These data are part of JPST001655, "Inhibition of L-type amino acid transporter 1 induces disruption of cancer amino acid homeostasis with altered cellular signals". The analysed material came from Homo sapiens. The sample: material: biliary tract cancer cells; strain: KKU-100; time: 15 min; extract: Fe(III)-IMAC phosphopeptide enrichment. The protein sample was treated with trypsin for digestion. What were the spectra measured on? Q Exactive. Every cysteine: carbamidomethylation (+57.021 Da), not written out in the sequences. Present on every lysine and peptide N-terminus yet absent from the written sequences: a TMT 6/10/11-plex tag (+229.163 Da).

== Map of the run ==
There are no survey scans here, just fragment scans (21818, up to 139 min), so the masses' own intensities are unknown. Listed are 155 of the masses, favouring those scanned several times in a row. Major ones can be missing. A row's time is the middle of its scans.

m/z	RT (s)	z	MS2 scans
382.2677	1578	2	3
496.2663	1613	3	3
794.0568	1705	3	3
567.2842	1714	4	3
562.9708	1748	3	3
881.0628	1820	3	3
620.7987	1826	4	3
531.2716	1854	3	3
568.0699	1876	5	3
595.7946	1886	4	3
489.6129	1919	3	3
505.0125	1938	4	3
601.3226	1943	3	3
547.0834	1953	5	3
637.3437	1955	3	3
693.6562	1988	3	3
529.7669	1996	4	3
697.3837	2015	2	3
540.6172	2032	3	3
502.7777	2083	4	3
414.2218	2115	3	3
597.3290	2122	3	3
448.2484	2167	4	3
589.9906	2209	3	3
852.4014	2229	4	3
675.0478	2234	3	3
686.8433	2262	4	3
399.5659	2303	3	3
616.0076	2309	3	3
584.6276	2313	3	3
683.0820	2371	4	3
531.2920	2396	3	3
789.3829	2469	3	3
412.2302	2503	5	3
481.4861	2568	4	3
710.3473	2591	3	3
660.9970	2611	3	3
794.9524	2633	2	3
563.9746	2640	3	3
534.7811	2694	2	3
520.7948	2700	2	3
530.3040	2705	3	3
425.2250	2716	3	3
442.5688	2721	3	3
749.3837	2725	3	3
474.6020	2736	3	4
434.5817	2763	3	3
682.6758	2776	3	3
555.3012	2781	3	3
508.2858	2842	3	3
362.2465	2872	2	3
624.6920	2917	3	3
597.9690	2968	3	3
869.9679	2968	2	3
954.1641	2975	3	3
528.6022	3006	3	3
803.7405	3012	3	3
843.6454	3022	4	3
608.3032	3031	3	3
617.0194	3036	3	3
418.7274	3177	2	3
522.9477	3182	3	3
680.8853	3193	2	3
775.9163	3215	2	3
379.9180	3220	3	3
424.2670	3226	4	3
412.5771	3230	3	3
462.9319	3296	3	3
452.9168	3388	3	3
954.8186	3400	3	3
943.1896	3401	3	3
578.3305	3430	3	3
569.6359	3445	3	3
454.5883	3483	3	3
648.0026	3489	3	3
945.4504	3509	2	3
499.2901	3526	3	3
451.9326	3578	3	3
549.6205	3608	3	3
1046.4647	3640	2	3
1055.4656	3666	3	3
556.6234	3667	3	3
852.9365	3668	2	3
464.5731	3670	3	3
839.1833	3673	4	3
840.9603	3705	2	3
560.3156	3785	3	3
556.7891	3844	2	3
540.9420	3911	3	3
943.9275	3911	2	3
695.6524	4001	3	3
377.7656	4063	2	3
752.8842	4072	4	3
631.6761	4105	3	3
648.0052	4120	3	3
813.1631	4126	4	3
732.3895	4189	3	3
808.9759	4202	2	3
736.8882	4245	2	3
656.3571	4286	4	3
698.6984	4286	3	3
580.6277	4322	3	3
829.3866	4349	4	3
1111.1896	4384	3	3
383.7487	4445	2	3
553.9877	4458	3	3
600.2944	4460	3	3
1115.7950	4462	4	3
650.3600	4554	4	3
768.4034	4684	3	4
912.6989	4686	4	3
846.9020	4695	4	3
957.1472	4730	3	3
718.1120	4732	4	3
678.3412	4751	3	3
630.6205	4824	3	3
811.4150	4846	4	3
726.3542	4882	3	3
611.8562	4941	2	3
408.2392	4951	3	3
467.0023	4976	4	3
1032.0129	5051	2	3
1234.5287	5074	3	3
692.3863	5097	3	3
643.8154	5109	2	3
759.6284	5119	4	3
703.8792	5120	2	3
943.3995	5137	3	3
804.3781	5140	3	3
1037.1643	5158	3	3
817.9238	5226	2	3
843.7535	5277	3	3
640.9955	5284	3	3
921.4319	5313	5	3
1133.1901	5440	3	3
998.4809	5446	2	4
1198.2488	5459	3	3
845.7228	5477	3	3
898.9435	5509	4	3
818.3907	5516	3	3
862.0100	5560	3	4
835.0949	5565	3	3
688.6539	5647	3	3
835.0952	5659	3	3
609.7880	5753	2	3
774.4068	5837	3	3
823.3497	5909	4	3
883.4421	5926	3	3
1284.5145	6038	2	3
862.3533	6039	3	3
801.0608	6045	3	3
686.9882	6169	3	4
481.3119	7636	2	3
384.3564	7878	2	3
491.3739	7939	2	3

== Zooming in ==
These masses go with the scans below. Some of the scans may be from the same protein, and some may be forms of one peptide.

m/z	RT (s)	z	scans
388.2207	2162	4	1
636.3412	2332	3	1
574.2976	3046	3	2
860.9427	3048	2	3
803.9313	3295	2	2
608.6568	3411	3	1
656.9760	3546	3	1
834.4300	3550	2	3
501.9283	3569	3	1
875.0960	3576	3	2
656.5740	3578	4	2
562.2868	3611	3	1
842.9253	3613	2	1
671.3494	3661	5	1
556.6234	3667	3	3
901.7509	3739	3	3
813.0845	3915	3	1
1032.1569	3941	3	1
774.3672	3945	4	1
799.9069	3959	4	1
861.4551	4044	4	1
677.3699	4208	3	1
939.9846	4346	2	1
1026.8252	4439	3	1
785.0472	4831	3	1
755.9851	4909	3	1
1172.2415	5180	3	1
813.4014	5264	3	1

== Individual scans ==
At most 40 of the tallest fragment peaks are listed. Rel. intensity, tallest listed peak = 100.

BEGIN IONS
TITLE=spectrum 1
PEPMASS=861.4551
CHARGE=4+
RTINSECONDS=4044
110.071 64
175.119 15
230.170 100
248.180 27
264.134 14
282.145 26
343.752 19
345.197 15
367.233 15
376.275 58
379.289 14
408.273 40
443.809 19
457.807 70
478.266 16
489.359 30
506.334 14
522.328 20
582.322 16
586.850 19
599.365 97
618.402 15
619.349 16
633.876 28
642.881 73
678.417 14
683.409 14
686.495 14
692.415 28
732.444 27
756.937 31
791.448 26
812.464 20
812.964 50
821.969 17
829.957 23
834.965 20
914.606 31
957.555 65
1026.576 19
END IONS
Fragment matches:
* 110.071 = H immonium
* 230.170 = intact tag
* 264.134 = int(SPP-H2O)
* 282.145 = int(SPP)
* 343.752 = b2(2+)
* 376.275 = y1
* 457.807 = b4(2+)
* 489.359 = y2
* 506.334 = b5(2+)
* 582.322 = y8-H3PO4(2+)
* 599.365 = b7(2+)
* 618.402 = y3
* 633.876 = b8-H2O(2+)
* 642.881 = b8(2+)
* 683.409 = b9-H2O(2+)
* 686.495 = b2
* 692.415 = b9(2+)
* 732.444 = y4
* 756.937 = b10(2+)
* 791.448 = b11-H2O(2+)
* 829.957 = y13-H3PO4(2+)
* 834.965 = b12-H2O(2+)
* 914.606 = b4
* 957.555 = y6
* 1026.576 = y7-H3PO4
Putative IDs:
- VKVEPADSVESSPPSITHS[+79.9663]PQNELK - 0.98
From: Zinc finger protein 800 (ZNF800, Q2TB10)

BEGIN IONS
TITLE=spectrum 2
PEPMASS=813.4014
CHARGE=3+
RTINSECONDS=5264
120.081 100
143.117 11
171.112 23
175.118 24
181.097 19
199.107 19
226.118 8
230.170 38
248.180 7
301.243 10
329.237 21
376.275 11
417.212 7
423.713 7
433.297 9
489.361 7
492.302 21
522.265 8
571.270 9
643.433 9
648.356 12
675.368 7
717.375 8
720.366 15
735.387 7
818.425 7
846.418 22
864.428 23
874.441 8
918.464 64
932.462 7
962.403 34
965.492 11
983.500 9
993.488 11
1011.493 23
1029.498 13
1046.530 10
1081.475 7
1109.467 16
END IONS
Fragment matches:
* 120.081 = F immonium
* 143.117 = int(AV-CO)
* 171.112 = int(AV)
* 175.118 = y1
* 181.097 = int(PT-H2O)
* 199.107 = int(PT)
* 226.118 = int(QP)
* 230.170 = intact tag
* 301.243 = a1
* 329.237 = b1
* 417.212 = int(PTFA)
* 492.302 = b2
* 522.265 = y4
* 648.356 = b4-H3PO4
* 720.366 = y6
* 735.387 = b5-H3PO4
* 864.428 = b6-H3PO4
* 918.464 = y8
* 962.403 = b6
* 1011.493 = b7-H3PO4
* 1029.498 = y9-NH3
* 1046.530 = y9
* 1081.475 = a7
* 1109.467 = b7
Putative IDs:
- VYSS[+79.9663]SEFLAVQPTPTFAER - 0.35
- VYS[+79.9663]SSEFLAVQPTPTFAER - 0.35
- VYSSS[+79.9663]EFLAVQPTPTFAER - 0.25
From: Microtubule-associated serine/threonine-protein kinase 3 (MAST3, O60307)

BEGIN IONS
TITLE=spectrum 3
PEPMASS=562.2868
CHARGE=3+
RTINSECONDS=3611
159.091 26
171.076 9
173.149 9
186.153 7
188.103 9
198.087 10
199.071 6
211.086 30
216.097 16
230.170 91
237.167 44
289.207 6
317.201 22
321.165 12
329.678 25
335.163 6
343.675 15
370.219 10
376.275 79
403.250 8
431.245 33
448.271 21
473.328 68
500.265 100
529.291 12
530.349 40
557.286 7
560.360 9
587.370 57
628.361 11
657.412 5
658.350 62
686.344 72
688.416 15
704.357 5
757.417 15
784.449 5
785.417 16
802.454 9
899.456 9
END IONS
Fragment matches:
* 159.091 = W immonium
* 188.103 = int(NT-CO)
* 198.087 = int(NT-H2O)
* 216.097 = int(NT)
* 230.170 = intact tag
* 237.167 = y2(2+)
* 289.207 = a1
* 317.201 = b1
* 376.275 = y1
* 403.250 = a2
* 431.245 = b2
* 473.328 = y2
* 500.265 = b3-H3PO4
* 530.349 = y3
* 587.370 = y4
* 686.344 = b4-H3PO4
* 688.416 = y5
* 784.449 = y6-H2O
* 785.417 = b5-H3PO4
* 802.454 = y6
* 899.456 = b6-H3PO4
Putative IDs:
- SNS[+79.9663]WVNTGGPK - 0.99
From: Dedicator of cytokinesis protein 7 (DOCK7, Q96N67)

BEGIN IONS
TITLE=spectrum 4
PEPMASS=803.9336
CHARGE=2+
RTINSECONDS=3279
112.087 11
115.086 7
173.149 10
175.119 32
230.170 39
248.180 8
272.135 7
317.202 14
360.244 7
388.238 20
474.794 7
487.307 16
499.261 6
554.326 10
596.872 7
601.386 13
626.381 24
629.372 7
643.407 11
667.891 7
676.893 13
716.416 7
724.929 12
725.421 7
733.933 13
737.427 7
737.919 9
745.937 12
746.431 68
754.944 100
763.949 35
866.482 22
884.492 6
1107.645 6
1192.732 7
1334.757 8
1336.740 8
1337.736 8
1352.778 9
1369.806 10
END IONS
Fragment matches:
* 112.087 = R-NH3 immonium
* 175.119 = y1
* 230.170 = intact tag
* 272.135 = y2-NH3
* 317.202 = b1
* 360.244 = a2
* 388.238 = b2
* 487.307 = b3
* 499.261 = y4-NH3
* 554.326 = b9-H3PO4(2+)
* 626.381 = b4-NH3
* 629.372 = y5
* 643.407 = b4
* 667.891 = b11-H3PO4(2+)
* 754.944 = precursor-H3PO4(2+)
* 866.482 = y8-H3PO4
* 1107.645 = b9-H3PO4
Putative IDs:
- SAVRPAS[+79.9663]LNLNR - 0.99
From: Dedicator of cytokinesis protein 7 (DOCK7, Q96N67)

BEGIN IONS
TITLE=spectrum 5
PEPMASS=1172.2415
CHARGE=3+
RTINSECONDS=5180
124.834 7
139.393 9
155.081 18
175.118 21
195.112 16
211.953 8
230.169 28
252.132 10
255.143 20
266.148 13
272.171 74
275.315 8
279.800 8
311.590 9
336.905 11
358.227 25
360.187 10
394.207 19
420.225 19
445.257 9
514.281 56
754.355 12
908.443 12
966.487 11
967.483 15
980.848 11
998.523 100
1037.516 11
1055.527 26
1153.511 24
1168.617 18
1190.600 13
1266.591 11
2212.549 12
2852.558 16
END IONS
Fragment matches:
* 155.081 = int(PG)
* 175.118 = y1
* 195.112 = int(PP)
* 230.169 = intact tag
* 252.132 = int(PGP)
* 255.143 = y2-NH3
* 266.148 = int(PPA)
* 272.171 = y2
* 358.227 = b1
* 394.207 = int(PPAQ)
* 420.225 = int(PGPPA)
* 445.257 = b2
* 514.281 = b3-H3PO4
* 998.523 = y10
* 1055.527 = b9-H3PO4
* 1153.511 = b9
* 1168.617 = y12
* 1266.591 = b10
Putative IDs:
- QSS[+79.9663]PSTNAALPGPPAQLMDSSAVPGTALGTEPR - 0.85
From: Helicase ARIP4 (RAD54L2, Q9Y4B4)

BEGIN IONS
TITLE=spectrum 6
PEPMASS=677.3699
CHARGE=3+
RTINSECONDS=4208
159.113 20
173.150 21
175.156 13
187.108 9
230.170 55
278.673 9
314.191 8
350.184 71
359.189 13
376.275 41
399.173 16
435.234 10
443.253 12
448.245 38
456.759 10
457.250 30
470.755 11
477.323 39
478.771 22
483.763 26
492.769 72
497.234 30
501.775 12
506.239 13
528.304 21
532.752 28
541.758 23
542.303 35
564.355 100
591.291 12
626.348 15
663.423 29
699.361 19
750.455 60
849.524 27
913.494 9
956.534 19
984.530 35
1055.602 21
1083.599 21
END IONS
Fragment matches:
* 159.113 = int(VS-CO)
* 187.108 = int(VS)
* 230.170 = intact tag
* 350.184 = b4-H3PO4(2+)
* 376.275 = y1
* 399.173 = b4(2+)
* 457.250 = b6-H3PO4(2+)
* 477.323 = y2
* 492.769 = b7-H3PO4(2+)
* 497.234 = b6-H2O(2+)
* 506.239 = b6(2+)
* 532.752 = b7-H2O(2+)
* 541.758 = b7(2+)
* 542.303 = b8-H3PO4(2+)
* 564.355 = y3
* 591.291 = b8(2+)
* 663.423 = y4
* 699.361 = b4-H3PO4
* 750.455 = y5
* 849.524 = y6
* 913.494 = b6-H3PO4
* 984.530 = b7-H3PO4
* 1083.599 = b8-H3PO4
Putative IDs:
- S[+79.9663]REDLTAVVSVSTK - 0.98
From: Tight junction protein 2 (TJP2, Q9UDY2)

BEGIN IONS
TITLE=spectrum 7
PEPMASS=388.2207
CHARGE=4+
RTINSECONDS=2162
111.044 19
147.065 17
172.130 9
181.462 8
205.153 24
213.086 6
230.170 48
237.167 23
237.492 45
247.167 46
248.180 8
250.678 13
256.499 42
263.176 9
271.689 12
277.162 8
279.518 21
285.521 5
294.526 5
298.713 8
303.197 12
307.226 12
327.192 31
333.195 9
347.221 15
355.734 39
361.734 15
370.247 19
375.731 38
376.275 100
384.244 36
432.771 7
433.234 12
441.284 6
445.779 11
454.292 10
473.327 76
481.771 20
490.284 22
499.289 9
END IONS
Fragment matches: none
Putative IDs: no peptide assigned

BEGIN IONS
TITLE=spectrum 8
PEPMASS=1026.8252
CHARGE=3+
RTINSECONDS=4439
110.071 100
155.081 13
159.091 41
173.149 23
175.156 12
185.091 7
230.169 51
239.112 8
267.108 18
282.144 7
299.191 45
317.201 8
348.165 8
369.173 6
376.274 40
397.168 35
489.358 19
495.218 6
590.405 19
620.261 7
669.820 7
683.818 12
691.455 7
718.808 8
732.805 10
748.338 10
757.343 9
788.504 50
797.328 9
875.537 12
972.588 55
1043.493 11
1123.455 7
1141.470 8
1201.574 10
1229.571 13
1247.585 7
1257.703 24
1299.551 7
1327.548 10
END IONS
Fragment matches:
* 110.071 = H immonium
* 155.081 = int(PG)
* 159.091 = W immonium
* 185.091 = int(PS)
* 230.169 = intact tag
* 239.112 = int(HE-CO)
* 267.108 = int(HE)
* 282.144 = int(PSP)
* 369.173 = a1
* 376.274 = y1
* 397.168 = b1
* 489.358 = y2
* 495.218 = int(HEVE)
* 590.405 = y3
* 620.261 = b4-H2O
* 683.818 = b12-H3PO4(2+)
* 691.455 = y4
* 732.805 = b12(2+)
* 748.338 = b13-H3PO4(2+)
* 788.504 = y5
* 797.328 = b13(2+)
* 875.537 = y6
* 972.588 = y7
* 1043.493 = b10-H3PO4
* 1123.455 = b10-H2O
* 1141.470 = b10
* 1229.571 = b11-H3PO4
* 1257.703 = y10
* 1299.551 = a11
* 1327.548 = b11
Putative IDs:
- S[+79.9663]PGSGSQSSGWHEVEPGMPSPTTLK - 0.98
From: Nuclear factor 1 A-type (NFIA, Q12857)

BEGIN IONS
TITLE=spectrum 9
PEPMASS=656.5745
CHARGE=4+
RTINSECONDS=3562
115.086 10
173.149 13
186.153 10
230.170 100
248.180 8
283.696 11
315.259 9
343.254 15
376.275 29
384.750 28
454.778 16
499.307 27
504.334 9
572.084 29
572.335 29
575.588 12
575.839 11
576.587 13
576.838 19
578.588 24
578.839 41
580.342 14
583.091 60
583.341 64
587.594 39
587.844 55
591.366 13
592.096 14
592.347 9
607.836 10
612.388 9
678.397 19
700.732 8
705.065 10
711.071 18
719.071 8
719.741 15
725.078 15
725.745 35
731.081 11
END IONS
Fragment matches:
* 230.170 = intact tag
* 315.259 = a1
* 343.254 = b1
* 376.275 = y1
* 384.750 = b5-H3PO4(2+)
* 499.307 = b3-H3PO4
* 504.334 = y2
* 591.366 = y3
* 612.388 = b4-H3PO4
* 678.397 = y4
Putative IDs:
- LSS[+79.9663]LRASTS[+79.9663]KS[+79.9663]ESSQK - 0.15
- LSS[+79.9663]LRAS[+79.9663]TSKS[+79.9663]ESSQK - 0.10
- LSS[+79.9663]LRAST[+79.9663]SKS[+79.9663]ESSQK - 0.10
- LSS[+79.9663]LRAS[+79.9663]TS[+79.9663]KSESSQK - 0.10
From: Small ribosomal subunit protein eS6 (RPS6, P62753), if the peptide is right

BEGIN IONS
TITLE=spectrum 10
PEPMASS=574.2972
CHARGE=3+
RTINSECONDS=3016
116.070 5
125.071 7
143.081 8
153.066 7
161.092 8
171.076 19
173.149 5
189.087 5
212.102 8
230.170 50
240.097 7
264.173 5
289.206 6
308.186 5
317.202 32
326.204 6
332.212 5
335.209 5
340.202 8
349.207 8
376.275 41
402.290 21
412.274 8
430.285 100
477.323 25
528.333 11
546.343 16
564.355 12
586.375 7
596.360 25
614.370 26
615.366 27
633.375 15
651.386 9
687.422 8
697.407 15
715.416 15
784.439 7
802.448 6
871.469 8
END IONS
Fragment matches:
* 161.092 = int(ST-CO)
* 171.076 = int(ST-H2O)
* 189.087 = int(ST)
* 230.170 = intact tag
* 289.206 = a1
* 317.202 = b1
* 376.275 = y1
* 402.290 = a2
* 412.274 = b2-H2O
* 430.285 = b2
* 477.323 = y2
* 546.343 = y3-H2O
* 564.355 = y3
* 586.375 = a4
* 596.360 = b4-H2O
* 614.370 = b4
* 633.375 = y4-H2O
* 651.386 = y4
* 687.422 = a5
* 697.407 = b5-H2O
* 715.416 = b5
* 784.439 = b6-H2O
* 802.448 = b6
* 871.469 = b7-H3PO4
Putative IDs:
- SLPSTSS[+79.9663]TSSTK - 0.55
- SLPSTSST[+79.9663]SSTK - 0.20
- SLPSTSSTS[+79.9663]STK - 0.15
- SLPSTS[+79.9663]STSSTK - 0.05
From: Nuclear factor 1 A-type (NFIA, Q12857)

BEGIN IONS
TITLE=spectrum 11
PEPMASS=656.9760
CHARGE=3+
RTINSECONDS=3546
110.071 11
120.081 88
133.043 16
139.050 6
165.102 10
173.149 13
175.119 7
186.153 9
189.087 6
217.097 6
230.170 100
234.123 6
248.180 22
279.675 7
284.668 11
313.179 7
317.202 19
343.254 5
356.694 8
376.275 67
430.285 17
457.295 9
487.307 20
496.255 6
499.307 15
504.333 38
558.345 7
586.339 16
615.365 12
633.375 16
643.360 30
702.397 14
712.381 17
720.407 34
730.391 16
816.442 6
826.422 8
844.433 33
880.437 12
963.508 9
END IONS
Fragment matches:
* 120.081 = F immonium
* 133.043 = C(cam) immonium
* 230.170 = intact tag
* 317.202 = b1
* 376.275 = y1
* 430.285 = b2
* 487.307 = y2-NH3
* 499.307 = b3-H3PO4
* 504.333 = y2
* 586.339 = b4-H3PO4
* 615.365 = y3-H2O
* 633.375 = y3
* 643.360 = b5-H3PO4
* 702.397 = y4-H2O
* 720.407 = y4
* 730.391 = b6-H3PO4
* 844.433 = b7-H3PO4
* 880.437 = y5
Putative IDs:
- SLS[+79.9663]SGSNFCSEQK - 0.70
- SLSS[+79.9663]GSNFCSEQK - 0.20
- SLSSGS[+79.9663]NFCSEQK - 0.05
From: Methyl-CpG-binding domain protein 4 (MBD4, O95243)

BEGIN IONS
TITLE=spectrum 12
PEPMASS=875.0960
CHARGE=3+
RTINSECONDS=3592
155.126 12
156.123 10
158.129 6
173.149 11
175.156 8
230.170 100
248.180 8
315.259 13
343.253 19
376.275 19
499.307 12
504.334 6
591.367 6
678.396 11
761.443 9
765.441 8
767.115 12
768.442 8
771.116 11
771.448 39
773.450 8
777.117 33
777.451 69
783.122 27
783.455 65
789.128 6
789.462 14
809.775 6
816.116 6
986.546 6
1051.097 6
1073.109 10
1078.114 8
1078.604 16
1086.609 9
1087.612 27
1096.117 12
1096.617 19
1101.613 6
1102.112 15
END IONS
Fragment matches:
* 230.170 = intact tag
* 315.259 = a1
* 343.253 = b1
* 376.275 = y1
* 499.307 = b3-H3PO4
* 504.334 = y2
* 591.367 = y3
* 678.396 = y4
Putative IDs:
- LSS[+79.9663]LRASTS[+79.9663]KS[+79.9663]ESSQK - 0.10
- LSS[+79.9663]LRAS[+79.9663]TS[+79.9663]KSESSQK - 0.10
- LSS[+79.9663]LRAS[+79.9663]TSKS[+79.9663]ESSQK - 0.10
- LSS[+79.9663]LRAST[+79.9663]S[+79.9663]KSESSQK - 0.05
From: Small ribosomal subunit protein eS6 (RPS6, P62753), if the peptide is right

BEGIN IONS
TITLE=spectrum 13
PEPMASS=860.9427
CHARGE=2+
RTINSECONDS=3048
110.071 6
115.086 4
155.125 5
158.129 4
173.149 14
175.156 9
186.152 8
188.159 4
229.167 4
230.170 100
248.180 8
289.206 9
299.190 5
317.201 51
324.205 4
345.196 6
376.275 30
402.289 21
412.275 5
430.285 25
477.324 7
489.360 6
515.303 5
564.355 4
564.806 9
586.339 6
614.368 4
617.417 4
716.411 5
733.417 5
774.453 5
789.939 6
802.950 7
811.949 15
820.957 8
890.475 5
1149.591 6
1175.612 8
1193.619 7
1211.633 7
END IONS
Fragment matches:
* 230.170 = intact tag
* 289.206 = a1
* 317.201 = b1
* 376.275 = y1
* 402.289 = a2
* 412.275 = b2-H2O
* 430.285 = b2
* 477.324 = y2
* 564.355 = y3
* 614.368 = b4
* 811.949 = precursor-H3PO4(2+)
* 1193.619 = y10-H3PO4
Putative IDs:
- SLPST[+79.9663]SSTSSTK - 0.30
- SLPSTS[+79.9663]STSSTK - 0.25
- SLPSTSS[+79.9663]TSSTK - 0.15
- SLPSTSSTS[+79.9663]STK - 0.15
From: Nuclear factor 1 A-type (NFIA, Q12857)

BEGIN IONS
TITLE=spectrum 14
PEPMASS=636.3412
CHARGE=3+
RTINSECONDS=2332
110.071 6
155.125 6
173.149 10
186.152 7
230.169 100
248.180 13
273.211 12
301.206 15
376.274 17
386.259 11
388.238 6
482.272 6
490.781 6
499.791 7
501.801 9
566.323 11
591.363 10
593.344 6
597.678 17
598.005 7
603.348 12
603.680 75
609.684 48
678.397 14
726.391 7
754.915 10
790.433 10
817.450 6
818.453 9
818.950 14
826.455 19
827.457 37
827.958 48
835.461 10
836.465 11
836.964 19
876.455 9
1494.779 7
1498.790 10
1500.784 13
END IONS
Fragment matches:
* 230.169 = intact tag
* 273.211 = a1
* 301.206 = b1
* 376.274 = y1
* 388.238 = b2
* 501.801 = b6-H3PO4(2+)
* 566.323 = b7-H3PO4(2+)
* 591.363 = y3
* 603.680 = precursor-H3PO4(3+)
* 678.397 = y4
* 754.915 = y10-H3PO4(2+)
* 876.455 = y6-H3PO4
Putative IDs:
- ASTSKS[+79.9663]ESSQK - 0.50
- ASTS[+79.9663]KSESSQK - 0.25
- AST[+79.9663]SKSESSQK - 0.20
From: Small ribosomal subunit protein eS6 (RPS6, P62753)

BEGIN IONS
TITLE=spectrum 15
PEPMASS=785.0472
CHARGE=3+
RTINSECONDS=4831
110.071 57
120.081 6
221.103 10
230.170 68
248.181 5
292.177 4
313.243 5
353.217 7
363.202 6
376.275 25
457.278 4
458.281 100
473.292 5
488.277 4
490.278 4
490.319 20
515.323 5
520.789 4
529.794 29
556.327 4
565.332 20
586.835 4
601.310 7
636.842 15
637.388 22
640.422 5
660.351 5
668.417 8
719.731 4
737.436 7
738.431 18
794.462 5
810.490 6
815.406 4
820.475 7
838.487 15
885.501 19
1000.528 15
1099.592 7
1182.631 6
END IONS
Fragment matches: none
Putative IDs: not identified

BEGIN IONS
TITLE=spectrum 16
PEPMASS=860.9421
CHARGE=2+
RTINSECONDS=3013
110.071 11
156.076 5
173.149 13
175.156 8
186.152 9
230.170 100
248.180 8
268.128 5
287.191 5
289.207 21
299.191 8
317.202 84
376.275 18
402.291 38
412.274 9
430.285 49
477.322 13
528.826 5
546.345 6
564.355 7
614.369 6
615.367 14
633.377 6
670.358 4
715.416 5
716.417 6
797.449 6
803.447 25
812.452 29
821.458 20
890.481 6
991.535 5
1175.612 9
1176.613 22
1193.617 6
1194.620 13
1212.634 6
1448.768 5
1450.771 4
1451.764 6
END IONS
Fragment matches:
* 230.170 = intact tag
* 289.207 = a1
* 317.202 = b1
* 376.275 = y1
* 402.291 = a2
* 412.274 = b2-H2O
* 430.285 = b2
* 477.322 = y2
* 546.345 = y3-H2O
* 564.355 = y3
* 614.369 = b4
* 633.377 = y4-H3PO4
* 715.416 = b5
* 821.458 = y6-H3PO4
* 1193.617 = y10-H3PO4
Putative IDs:
- SLPSTSSTS[+79.9663]STK - 0.65
- SLPSTSS[+79.9663]TSSTK - 0.15
- SLPSTSSTSS[+79.9663]TK - 0.10
- SLPSTSST[+79.9663]SSTK - 0.05
From: Nuclear factor 1 A-type (NFIA, Q12857)

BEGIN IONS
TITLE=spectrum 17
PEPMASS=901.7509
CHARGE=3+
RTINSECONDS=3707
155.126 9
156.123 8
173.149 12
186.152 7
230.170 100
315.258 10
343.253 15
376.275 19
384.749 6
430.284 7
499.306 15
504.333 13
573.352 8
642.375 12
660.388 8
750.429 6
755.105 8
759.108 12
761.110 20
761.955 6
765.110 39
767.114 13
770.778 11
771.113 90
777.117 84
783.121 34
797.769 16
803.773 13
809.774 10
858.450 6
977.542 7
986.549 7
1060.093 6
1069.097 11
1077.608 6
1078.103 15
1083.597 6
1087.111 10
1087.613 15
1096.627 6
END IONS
Fragment matches:
* 230.170 = intact tag
* 315.258 = a1
* 343.253 = b1
* 376.275 = y1
* 384.749 = b5-H3PO4(2+)
* 430.284 = b2
* 499.306 = b3-H3PO4
* 504.333 = y2
* 573.352 = y3-H3PO4
* 660.388 = y4-H3PO4
Putative IDs:
- LSS[+79.9663]LRASTS[+79.9663]KS[+79.9663]ESS[+79.9663]QK - 0.15
- LSS[+79.9663]LRAS[+79.9663]TSKS[+79.9663]ESS[+79.9663]QK - 0.10
- LSS[+79.9663]LRAS[+79.9663]TS[+79.9663]KSESS[+79.9663]QK - 0.10
- LSS[+79.9663]LRAST[+79.9663]SKS[+79.9663]ESS[+79.9663]QK - 0.10
From: Small ribosomal subunit protein eS6 (RPS6, P62753), if the peptide is right

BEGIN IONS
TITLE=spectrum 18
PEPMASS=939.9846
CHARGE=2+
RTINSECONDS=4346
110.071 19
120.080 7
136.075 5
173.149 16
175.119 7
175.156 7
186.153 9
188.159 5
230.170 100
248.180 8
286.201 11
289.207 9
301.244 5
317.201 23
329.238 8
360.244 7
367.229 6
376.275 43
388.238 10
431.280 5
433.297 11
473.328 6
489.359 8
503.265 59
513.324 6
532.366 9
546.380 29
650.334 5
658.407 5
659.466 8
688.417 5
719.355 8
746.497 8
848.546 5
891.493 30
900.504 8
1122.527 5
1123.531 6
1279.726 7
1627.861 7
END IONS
Fragment matches:
* 120.080 = F immonium
* 230.170 = intact tag
* 289.207 = a1
* 317.201 = b1
* 360.244 = a2
* 376.275 = y1
* 388.238 = b2
* 489.359 = y2
* 503.265 = b3
* 546.380 = y3
* 650.334 = b4
* 659.466 = y4
* 719.355 = b5-H3PO4
* 746.497 = y5
* 1122.527 = b9-H3PO4
* 1123.531 = b9-H3PO4 M+1
Putative IDs:
- SADFS[+79.9663]QSTSIGIK - 0.65
- SADFSQS[+79.9663]TSIGIK - 0.20
- SADFSQST[+79.9663]SIGIK - 0.10
From: Fanconi anemia group I protein (FANCI, Q9NVI1)

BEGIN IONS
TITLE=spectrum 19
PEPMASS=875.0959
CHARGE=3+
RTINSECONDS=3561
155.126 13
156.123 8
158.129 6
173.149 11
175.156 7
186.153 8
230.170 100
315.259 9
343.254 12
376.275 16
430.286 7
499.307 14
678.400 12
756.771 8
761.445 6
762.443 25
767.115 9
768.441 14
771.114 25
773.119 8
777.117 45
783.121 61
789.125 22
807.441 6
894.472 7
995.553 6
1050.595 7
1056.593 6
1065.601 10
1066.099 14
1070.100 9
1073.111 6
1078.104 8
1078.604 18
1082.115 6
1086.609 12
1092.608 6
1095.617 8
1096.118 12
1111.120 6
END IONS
Fragment matches:
* 230.170 = intact tag
* 315.259 = a1
* 343.254 = b1
* 376.275 = y1
* 430.286 = b2
* 499.307 = b3-H3PO4
* 678.400 = y4
* 807.441 = y5
* 894.472 = y6
Putative IDs:
- LSS[+79.9663]LRAS[+79.9663]TS[+79.9663]KSESSQK - 0.30
- LSS[+79.9663]LRAST[+79.9663]S[+79.9663]KSESSQK - 0.20
- LSS[+79.9663]LRAS[+79.9663]T[+79.9663]SKSESSQK - 0.20
- LSSLRAS[+79.9663]T[+79.9663]S[+79.9663]KSESSQK - 0.10
From: Small ribosomal subunit protein eS6 (RPS6, P62753), if the peptide is right

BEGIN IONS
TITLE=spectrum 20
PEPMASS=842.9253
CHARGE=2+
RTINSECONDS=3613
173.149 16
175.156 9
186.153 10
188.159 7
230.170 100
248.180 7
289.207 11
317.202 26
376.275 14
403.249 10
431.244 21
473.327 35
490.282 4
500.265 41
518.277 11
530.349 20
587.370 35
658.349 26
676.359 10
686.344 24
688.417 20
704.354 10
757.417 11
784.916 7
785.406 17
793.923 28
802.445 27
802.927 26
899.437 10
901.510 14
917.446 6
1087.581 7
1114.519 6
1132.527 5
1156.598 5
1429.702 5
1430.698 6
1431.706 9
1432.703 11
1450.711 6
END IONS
Same neutral mass as scan 3, in a different charge state and at about the same time. Recurring here: scan 3's b1, b2, y1, y2, y3, y4 and y5.
Fragment matches:
* 230.170 = intact tag
* 289.207 = a1
* 317.202 = b1
* 376.275 = y1
* 403.249 = a2
* 431.244 = b2
* 473.327 = y2
* 500.265 = b3-H3PO4
* 530.349 = y3
* 587.370 = y4
* 686.344 = b4-H3PO4
* 688.417 = y5
* 785.406 = b5-H3PO4
Putative IDs:
- SNS[+79.9663]WVNTGGPK - 0.95
From: Dedicator of cytokinesis protein 7 (DOCK7, Q96N67)

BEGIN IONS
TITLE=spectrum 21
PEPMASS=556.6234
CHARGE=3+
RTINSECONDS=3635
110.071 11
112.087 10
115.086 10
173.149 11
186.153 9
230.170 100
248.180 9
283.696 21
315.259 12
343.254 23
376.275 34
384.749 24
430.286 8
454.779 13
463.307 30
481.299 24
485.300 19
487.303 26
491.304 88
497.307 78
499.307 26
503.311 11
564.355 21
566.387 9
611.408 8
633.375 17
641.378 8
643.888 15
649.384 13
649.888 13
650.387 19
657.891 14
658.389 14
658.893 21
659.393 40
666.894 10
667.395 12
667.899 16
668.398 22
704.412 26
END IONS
Fragment matches:
* 112.087 = R-NH3 immonium
* 230.170 = intact tag
* 315.259 = a1
* 343.254 = b1
* 376.275 = y1
* 384.749 = b5-H3PO4(2+)
* 430.286 = b2
* 463.307 = y2
* 487.303 = y7-H3PO4(2+)
* 499.307 = b3-H3PO4
* 564.355 = y3
* 633.375 = y4-H3PO4
* 704.412 = y5-H3PO4
Putative IDs:
- LSS[+79.9663]LRAS[+79.9663]TSK - 0.95
From: Small ribosomal subunit protein eS6 (RPS6, P62753)

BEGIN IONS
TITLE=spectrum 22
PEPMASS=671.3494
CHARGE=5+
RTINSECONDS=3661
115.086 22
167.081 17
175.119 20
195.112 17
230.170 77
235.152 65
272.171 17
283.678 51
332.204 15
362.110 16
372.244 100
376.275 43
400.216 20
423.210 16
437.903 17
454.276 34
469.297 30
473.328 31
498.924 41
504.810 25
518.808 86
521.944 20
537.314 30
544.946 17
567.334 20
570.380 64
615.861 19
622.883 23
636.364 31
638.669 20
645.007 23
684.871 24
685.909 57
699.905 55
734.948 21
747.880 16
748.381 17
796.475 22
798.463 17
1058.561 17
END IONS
Fragment matches:
* 230.170 = intact tag
* 376.275 = y1
* 400.216 = b6-H3PO4(2+)
* 473.328 = y2
* 570.380 = y3
* 734.948 = y9(2+)
* 796.475 = y5
Putative IDs:
- RAASS[+79.9663]DQLRDNS[+79.9663]PPPAFKPEPPK - 0.55
- RAAS[+79.9663]SDQLRDNS[+79.9663]PPPAFKPEPPK - 0.30
From: Tight junction protein 2 (TJP2, Q9UDY2)

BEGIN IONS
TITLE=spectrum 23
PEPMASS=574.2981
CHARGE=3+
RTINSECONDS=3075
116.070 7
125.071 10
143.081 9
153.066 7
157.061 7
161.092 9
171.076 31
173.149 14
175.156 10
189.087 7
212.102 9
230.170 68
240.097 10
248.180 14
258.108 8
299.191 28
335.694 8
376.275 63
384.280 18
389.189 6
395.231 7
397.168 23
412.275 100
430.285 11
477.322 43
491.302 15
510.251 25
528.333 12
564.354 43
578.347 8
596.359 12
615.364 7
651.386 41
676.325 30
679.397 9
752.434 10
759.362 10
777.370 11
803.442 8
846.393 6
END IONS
Fragment matches:
* 161.092 = int(ST-CO)
* 171.076 = int(ST-H2O)
* 189.087 = int(ST)
* 230.170 = intact tag
* 376.275 = y1
* 397.168 = b1
* 412.275 = b2-H3PO4
* 477.322 = y2
* 510.251 = b2
* 564.354 = y3
* 596.359 = b4-H3PO4
* 651.386 = y4
* 676.325 = b4-H2O
* 752.434 = y5
* 777.370 = b5-H2O
Putative IDs:
- S[+79.9663]LPSTSSTSSTK - 0.99
From: Nuclear factor 1 A-type (NFIA, Q12857)

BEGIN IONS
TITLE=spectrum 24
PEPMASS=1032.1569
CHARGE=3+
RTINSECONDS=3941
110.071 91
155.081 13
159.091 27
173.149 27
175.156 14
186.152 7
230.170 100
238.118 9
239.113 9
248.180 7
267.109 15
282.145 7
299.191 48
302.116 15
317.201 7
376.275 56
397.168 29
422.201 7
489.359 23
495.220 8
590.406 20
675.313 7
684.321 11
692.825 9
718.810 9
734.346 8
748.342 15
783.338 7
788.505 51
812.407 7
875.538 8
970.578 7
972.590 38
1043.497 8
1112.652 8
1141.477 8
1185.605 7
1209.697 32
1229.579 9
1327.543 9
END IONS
Against scan 8, this peptide measures about 16.00 Da heavier. Shared peaks include that scan's b10, b11, y1, y2, y3, y5, y6 and y7.
Fragment matches:
* 110.071 = H immonium
* 155.081 = int(PG)
* 159.091 = W immonium
* 230.170 = intact tag
* 239.113 = int(HE-CO)
* 267.109 = int(HE)
* 282.145 = int(PSP)
* 302.116 = int(PGM[+15.9949])
* 376.275 = y1
* 397.168 = b1
* 489.359 = y2
* 495.220 = int(HEVE)
* 590.406 = y3
* 748.342 = b13-H3PO4(2+)
* 788.505 = y5
* 812.407 = b7-H3PO4
* 875.538 = y6
* 972.590 = y7
* 1043.497 = b10-H3PO4
* 1112.652 = y9-CH4SO
* 1141.477 = b10
* 1209.697 = y10-CH4SO
* 1229.579 = b11-H3PO4
* 1327.543 = b11
Putative IDs:
- S[+79.9663]PGSGSQSSGWHEVEPGM[+15.9949]PSPTTLK - 0.85
From: Nuclear factor 1 A-type (NFIA, Q12857)

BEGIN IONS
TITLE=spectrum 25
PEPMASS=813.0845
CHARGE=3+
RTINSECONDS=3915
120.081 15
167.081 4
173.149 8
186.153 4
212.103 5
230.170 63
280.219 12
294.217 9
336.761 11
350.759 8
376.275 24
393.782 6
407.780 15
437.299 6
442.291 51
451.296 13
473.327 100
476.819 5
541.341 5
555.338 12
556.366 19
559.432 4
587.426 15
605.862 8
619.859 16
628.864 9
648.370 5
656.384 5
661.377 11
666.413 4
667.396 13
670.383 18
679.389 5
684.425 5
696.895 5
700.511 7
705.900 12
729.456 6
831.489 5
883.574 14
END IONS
Fragment matches:
* 120.081 = F immonium
* 230.170 = intact tag
* 294.217 = b1(2+)
* 350.759 = b2(2+)
* 376.275 = y1
* 407.780 = b3(2+)
* 442.291 = b4-H3PO4(2+)
* 473.327 = y2
* 555.338 = b6-H3PO4(2+)
* 556.366 = y3-H3PO4
* 559.432 = a1
* 587.426 = b1
* 619.859 = b7-H3PO4(2+)
* 670.383 = b8-H3PO4(2+)
* 684.425 = y4-H3PO4
* 700.511 = b2
* 705.900 = b9-H3PO4(2+)
* 831.489 = y5-H3PO4
* 883.574 = b4-H3PO4
Putative IDs:
- KLNS[+79.9663]PEETAFQT[+79.9663]PK - 0.98
From: Nucleoporin NDC1 (NDC1, Q9BTX1)

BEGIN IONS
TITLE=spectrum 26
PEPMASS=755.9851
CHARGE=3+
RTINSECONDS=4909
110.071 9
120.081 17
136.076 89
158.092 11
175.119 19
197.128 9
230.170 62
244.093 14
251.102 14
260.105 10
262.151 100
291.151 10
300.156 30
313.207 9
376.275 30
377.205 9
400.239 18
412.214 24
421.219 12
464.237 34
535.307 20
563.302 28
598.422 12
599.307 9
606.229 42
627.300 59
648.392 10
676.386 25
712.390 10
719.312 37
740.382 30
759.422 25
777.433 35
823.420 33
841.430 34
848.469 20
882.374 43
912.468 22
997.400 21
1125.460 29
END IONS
Fragment matches:
* 136.076 = Y immonium
* 158.092 = y1-NH3
* 175.119 = y1
* 230.170 = intact tag
* 244.093 = int(GAD)
* 251.102 = int(SY)
* 260.105 = y4-H2O(2+)
* 262.151 = y2
* 377.205 = b1
* 400.239 = b2-CH4SO
* 464.237 = b2
* 563.302 = b3-CH4SO
* 599.307 = a3
* 606.229 = y5-H3PO4
* 627.300 = b3
* 676.386 = b4-CH4SO
* 712.390 = a4
* 719.312 = y6-H3PO4
* 740.382 = b4
* 777.433 = b5-CH4SO
* 823.420 = b5-H2O
* 841.430 = b5
* 848.469 = b6-CH4SO
* 882.374 = y7-H3PO4
* 912.468 = b6
* 997.400 = y8-H3PO4
* 1125.460 = y10-H3PO4
Putative IDs:
- M[+15.9949]SYLTAMGADYLS[+79.9663]CDSR - 0.98
From: Tight junction protein 2 (TJP2, Q9UDY2)

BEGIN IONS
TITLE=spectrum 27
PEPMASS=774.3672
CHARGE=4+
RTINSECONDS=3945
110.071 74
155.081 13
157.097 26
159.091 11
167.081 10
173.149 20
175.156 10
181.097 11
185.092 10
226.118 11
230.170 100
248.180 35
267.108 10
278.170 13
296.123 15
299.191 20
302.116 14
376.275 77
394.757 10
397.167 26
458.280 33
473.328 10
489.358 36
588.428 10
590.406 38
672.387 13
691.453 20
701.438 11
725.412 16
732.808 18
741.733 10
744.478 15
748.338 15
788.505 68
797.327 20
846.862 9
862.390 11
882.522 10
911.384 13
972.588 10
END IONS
The same neutral mass as scan 24, in a different charge state and at about the same time. Shared peaks include scan 24's b1, y1, y2, y3, y5 and y7.
Fragment matches:
* 110.071 = H immonium
* 155.081 = int(PG)
* 157.097 = int(PS-CO)
* 159.091 = W immonium
* 167.081 = int(PS-H2O)
* 185.092 = int(PS)
* 230.170 = intact tag
* 267.108 = int(HE)
* 302.116 = int(PGM[+15.9949])
* 376.275 = y1
* 394.757 = y5(2+)
* 397.167 = b1
* 489.358 = y2
* 590.406 = y3
* 691.453 = y4
* 732.808 = b12(2+)
* 748.338 = b13-H3PO4(2+)
* 788.505 = y5
* 797.327 = b13(2+)
* 846.862 = b14(2+)
* 862.390 = b15-H3PO4(2+)
* 911.384 = b15(2+)
* 972.588 = y7
Putative IDs:
- S[+79.9663]PGSGSQSSGWHEVEPGM[+15.9949]PSPTTLK - 0.90
From: Nuclear factor 1 A-type (NFIA, Q12857)

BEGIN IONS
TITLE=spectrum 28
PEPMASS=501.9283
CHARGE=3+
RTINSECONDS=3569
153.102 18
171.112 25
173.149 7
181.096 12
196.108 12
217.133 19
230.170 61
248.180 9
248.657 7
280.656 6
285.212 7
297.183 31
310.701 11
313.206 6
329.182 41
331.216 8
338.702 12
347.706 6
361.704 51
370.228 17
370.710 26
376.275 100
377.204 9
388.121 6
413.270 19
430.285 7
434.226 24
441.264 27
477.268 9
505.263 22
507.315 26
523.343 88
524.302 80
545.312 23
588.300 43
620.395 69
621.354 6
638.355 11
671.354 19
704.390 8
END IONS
Fragment matches:
* 230.170 = intact tag
* 310.701 = y3(2+)
* 370.228 = b2-CH4SO
* 376.275 = y1
* 377.204 = b1
* 434.226 = b2
* 441.264 = b3-CH4SO
* 477.268 = a3
* 505.263 = b3
* 523.343 = y2
* 588.300 = b4-H3PO4
* 620.395 = y3
Putative IDs:
- M[+15.9949]GAT[+79.9663]PTPFK - 0.90
- M[+15.9949]GATPT[+79.9663]PFK - 0.10
From: Tight junction protein 2 (TJP2, Q9UDY2)

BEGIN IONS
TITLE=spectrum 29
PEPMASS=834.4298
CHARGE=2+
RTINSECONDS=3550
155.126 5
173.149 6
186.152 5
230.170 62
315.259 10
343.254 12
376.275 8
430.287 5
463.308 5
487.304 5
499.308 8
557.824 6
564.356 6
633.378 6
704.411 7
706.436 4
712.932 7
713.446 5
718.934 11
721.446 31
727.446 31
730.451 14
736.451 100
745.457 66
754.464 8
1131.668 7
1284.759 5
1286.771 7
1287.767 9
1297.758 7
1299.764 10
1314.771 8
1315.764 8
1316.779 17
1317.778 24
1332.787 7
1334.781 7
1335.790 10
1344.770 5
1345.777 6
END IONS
The same neutral mass as scan 21, at another charge. Recurring here: scan 21's b1, b2, y1, y2 and y3.
Fragment matches:
* 230.170 = intact tag
* 315.259 = a1
* 343.254 = b1
* 376.275 = y1
* 430.287 = b2
* 463.308 = y2
* 487.304 = y7-H3PO4(2+)
* 499.308 = b3-H3PO4
* 564.356 = y3
* 633.378 = y4-H3PO4
* 704.411 = y5-H3PO4
Putative IDs:
- LSS[+79.9663]LRAS[+79.9663]TSK - 0.85
From: Small ribosomal subunit protein eS6 (RPS6, P62753)

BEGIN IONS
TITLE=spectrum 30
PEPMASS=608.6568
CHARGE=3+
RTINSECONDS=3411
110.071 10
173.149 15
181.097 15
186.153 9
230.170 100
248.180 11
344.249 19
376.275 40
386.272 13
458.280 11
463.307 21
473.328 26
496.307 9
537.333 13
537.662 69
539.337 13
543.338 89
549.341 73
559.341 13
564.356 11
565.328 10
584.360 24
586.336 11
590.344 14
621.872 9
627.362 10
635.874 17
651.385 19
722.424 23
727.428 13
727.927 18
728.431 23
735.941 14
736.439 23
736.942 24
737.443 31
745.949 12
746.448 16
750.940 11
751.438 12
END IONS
Relative to scan 21, the neutral mass is about 156.10 Da heavier. Recurring here: that scan's y1, y2 and y3.
Fragment matches:
* 230.170 = intact tag
* 376.275 = y1
* 386.272 = b1
* 463.307 = y2
* 496.307 = y7(2+)
* 564.356 = y3
* 651.385 = y4
* 722.424 = y5
Putative IDs:
- RLS[+79.9663]S[+79.9663]LRASTSK - 0.85
From: Small ribosomal subunit protein eS6 (RPS6, P62753)

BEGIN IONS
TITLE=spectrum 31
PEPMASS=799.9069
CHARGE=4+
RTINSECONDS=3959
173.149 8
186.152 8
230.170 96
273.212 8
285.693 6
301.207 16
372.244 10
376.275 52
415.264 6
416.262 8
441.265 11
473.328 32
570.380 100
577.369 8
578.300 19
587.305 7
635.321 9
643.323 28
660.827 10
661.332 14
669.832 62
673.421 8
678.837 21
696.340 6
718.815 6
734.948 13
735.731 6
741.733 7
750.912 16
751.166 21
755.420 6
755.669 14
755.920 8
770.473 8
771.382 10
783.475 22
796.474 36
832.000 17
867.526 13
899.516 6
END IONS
Fragment matches:
* 230.170 = intact tag
* 273.212 = a1
* 285.693 = y3(2+)
* 301.207 = b1
* 372.244 = b2
* 376.275 = y1
* 441.265 = b3-H3PO4
* 473.328 = y2
* 570.380 = y3
* 577.369 = y6(2+)
* 578.300 = b9-H3PO4(2+)
* 635.321 = b10-H3PO4(2+)
* 643.323 = b5-H3PO4
* 673.421 = int(PAFK)
* 718.815 = b11-H3PO4(2+)
* 734.948 = y9(2+)
* 770.473 = int(PPAFK)
* 771.382 = b6-H3PO4
* 783.475 = y10(2+)
* 796.474 = y5
* 832.000 = y11(2+)
* 867.526 = int(PPPAFK)
* 899.516 = int(PAFKPE)
Putative IDs:
- AAS[+79.9663]SDQLRDNS[+79.9663]PPPAFKPEPPK - 0.75
- AASS[+79.9663]DQLRDNS[+79.9663]PPPAFKPEPPK - 0.25
From: Tight junction protein 2 (TJP2, Q9UDY2)

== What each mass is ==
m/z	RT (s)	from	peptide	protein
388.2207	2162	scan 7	not assigned	-
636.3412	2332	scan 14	ASTSKS[+79.9663]ESSQK (site uncertain)	RPS6
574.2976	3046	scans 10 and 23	S[+79.9663]LPSTSSTSSTK	NFIA
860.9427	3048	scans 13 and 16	SLPSTSSTS[+79.9663]STK (site uncertain)	NFIA
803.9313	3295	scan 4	SAVRPAS[+79.9663]LNLNR	DOCK7
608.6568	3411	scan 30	RLS[+79.9663]S[+79.9663]LRASTSK	RPS6
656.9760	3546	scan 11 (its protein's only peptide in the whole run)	SLS[+79.9663]SGSNFCSEQK (site uncertain)	MBD4 (rests on one peptide)
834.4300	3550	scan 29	LSS[+79.9663]LRAS[+79.9663]TSK	RPS6
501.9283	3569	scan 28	M[+15.9949]GAT[+79.9663]PTPFK (site uncertain)	TJP2
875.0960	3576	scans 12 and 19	LSS[+79.9663]LRAS[+79.9663]TS[+79.9663]KSESSQK (only a guess)	RPS6, if the peptide is right
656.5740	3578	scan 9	LSS[+79.9663]LRASTS[+79.9663]KS[+79.9663]ESSQK (only a guess)	RPS6, if the peptide is right
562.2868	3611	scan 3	SNS[+79.9663]WVNTGGPK	DOCK7
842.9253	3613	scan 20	SNS[+79.9663]WVNTGGPK	DOCK7
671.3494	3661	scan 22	RAASS[+79.9663]DQLRDNS[+79.9663]PPPAFKPEPPK (site uncertain)	TJP2
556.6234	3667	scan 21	LSS[+79.9663]LRAS[+79.9663]TSK	RPS6
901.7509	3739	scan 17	LSS[+79.9663]LRASTS[+79.9663]KS[+79.9663]ESS[+79.9663]QK (only a guess)	RPS6, if the peptide is right
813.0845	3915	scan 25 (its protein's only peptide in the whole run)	KLNS[+79.9663]PEETAFQT[+79.9663]PK	NDC1 (rests on one peptide)
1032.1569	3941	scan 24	S[+79.9663]PGSGSQSSGWHEVEPGM[+15.9949]PSPTTLK	NFIA
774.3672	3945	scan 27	S[+79.9663]PGSGSQSSGWHEVEPGM[+15.9949]PSPTTLK	NFIA
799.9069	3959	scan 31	AAS[+79.9663]SDQLRDNS[+79.9663]PPPAFKPEPPK (site uncertain)	TJP2
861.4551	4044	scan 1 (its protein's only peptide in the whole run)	VKVEPADSVESSPPSITHS[+79.9663]PQNELK	ZNF800 (rests on one peptide)
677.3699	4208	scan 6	S[+79.9663]REDLTAVVSVSTK	TJP2
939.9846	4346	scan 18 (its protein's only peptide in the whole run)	SADFS[+79.9663]QSTSIGIK (site uncertain)	FANCI (rests on one peptide)
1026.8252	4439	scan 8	S[+79.9663]PGSGSQSSGWHEVEPGMPSPTTLK	NFIA
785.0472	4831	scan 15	not assigned	-
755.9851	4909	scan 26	M[+15.9949]SYLTAMGADYLS[+79.9663]CDSR	TJP2
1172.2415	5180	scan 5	QSS[+79.9663]PSTNAALPGPPAQLMDSSAVPGTALGTEPR	RAD54L2
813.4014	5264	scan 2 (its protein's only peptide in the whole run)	VYSS[+79.9663]SEFLAVQPTPTFAER (site uncertain)	MAST3 (rests on one peptide)

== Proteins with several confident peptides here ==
- Scans 3, 4 and 20: 2 peptides of Dedicator of cytokinesis protein 7 (DOCK7, Q96N67). These scans cover residues 882-893 and 927-937 of its 2140 residues.
- Scans 6, 22, 26, 28 and 31: 5 peptides of Tight junction protein 2 (TJP2, Q9UDY2). These scans cover residues 452-460, 702-715, 901-917 and 975-997 of its 1190 residues.
- Scans 8, 10, 13, 16, 23, 24 and 27: 2 peptides of Nuclear factor 1 A-type (NFIA, Q12857). These scans cover residues 265-276 and 300-324 of its 509 residues.
- Scans 14, 21, 29 and 30: 3 peptides of Small ribosomal subunit protein eS6 (RPS6, P62753). These scans cover residues 233-249 of its 249 residues. Scans 9, 12, 17 and 19 may belong here too.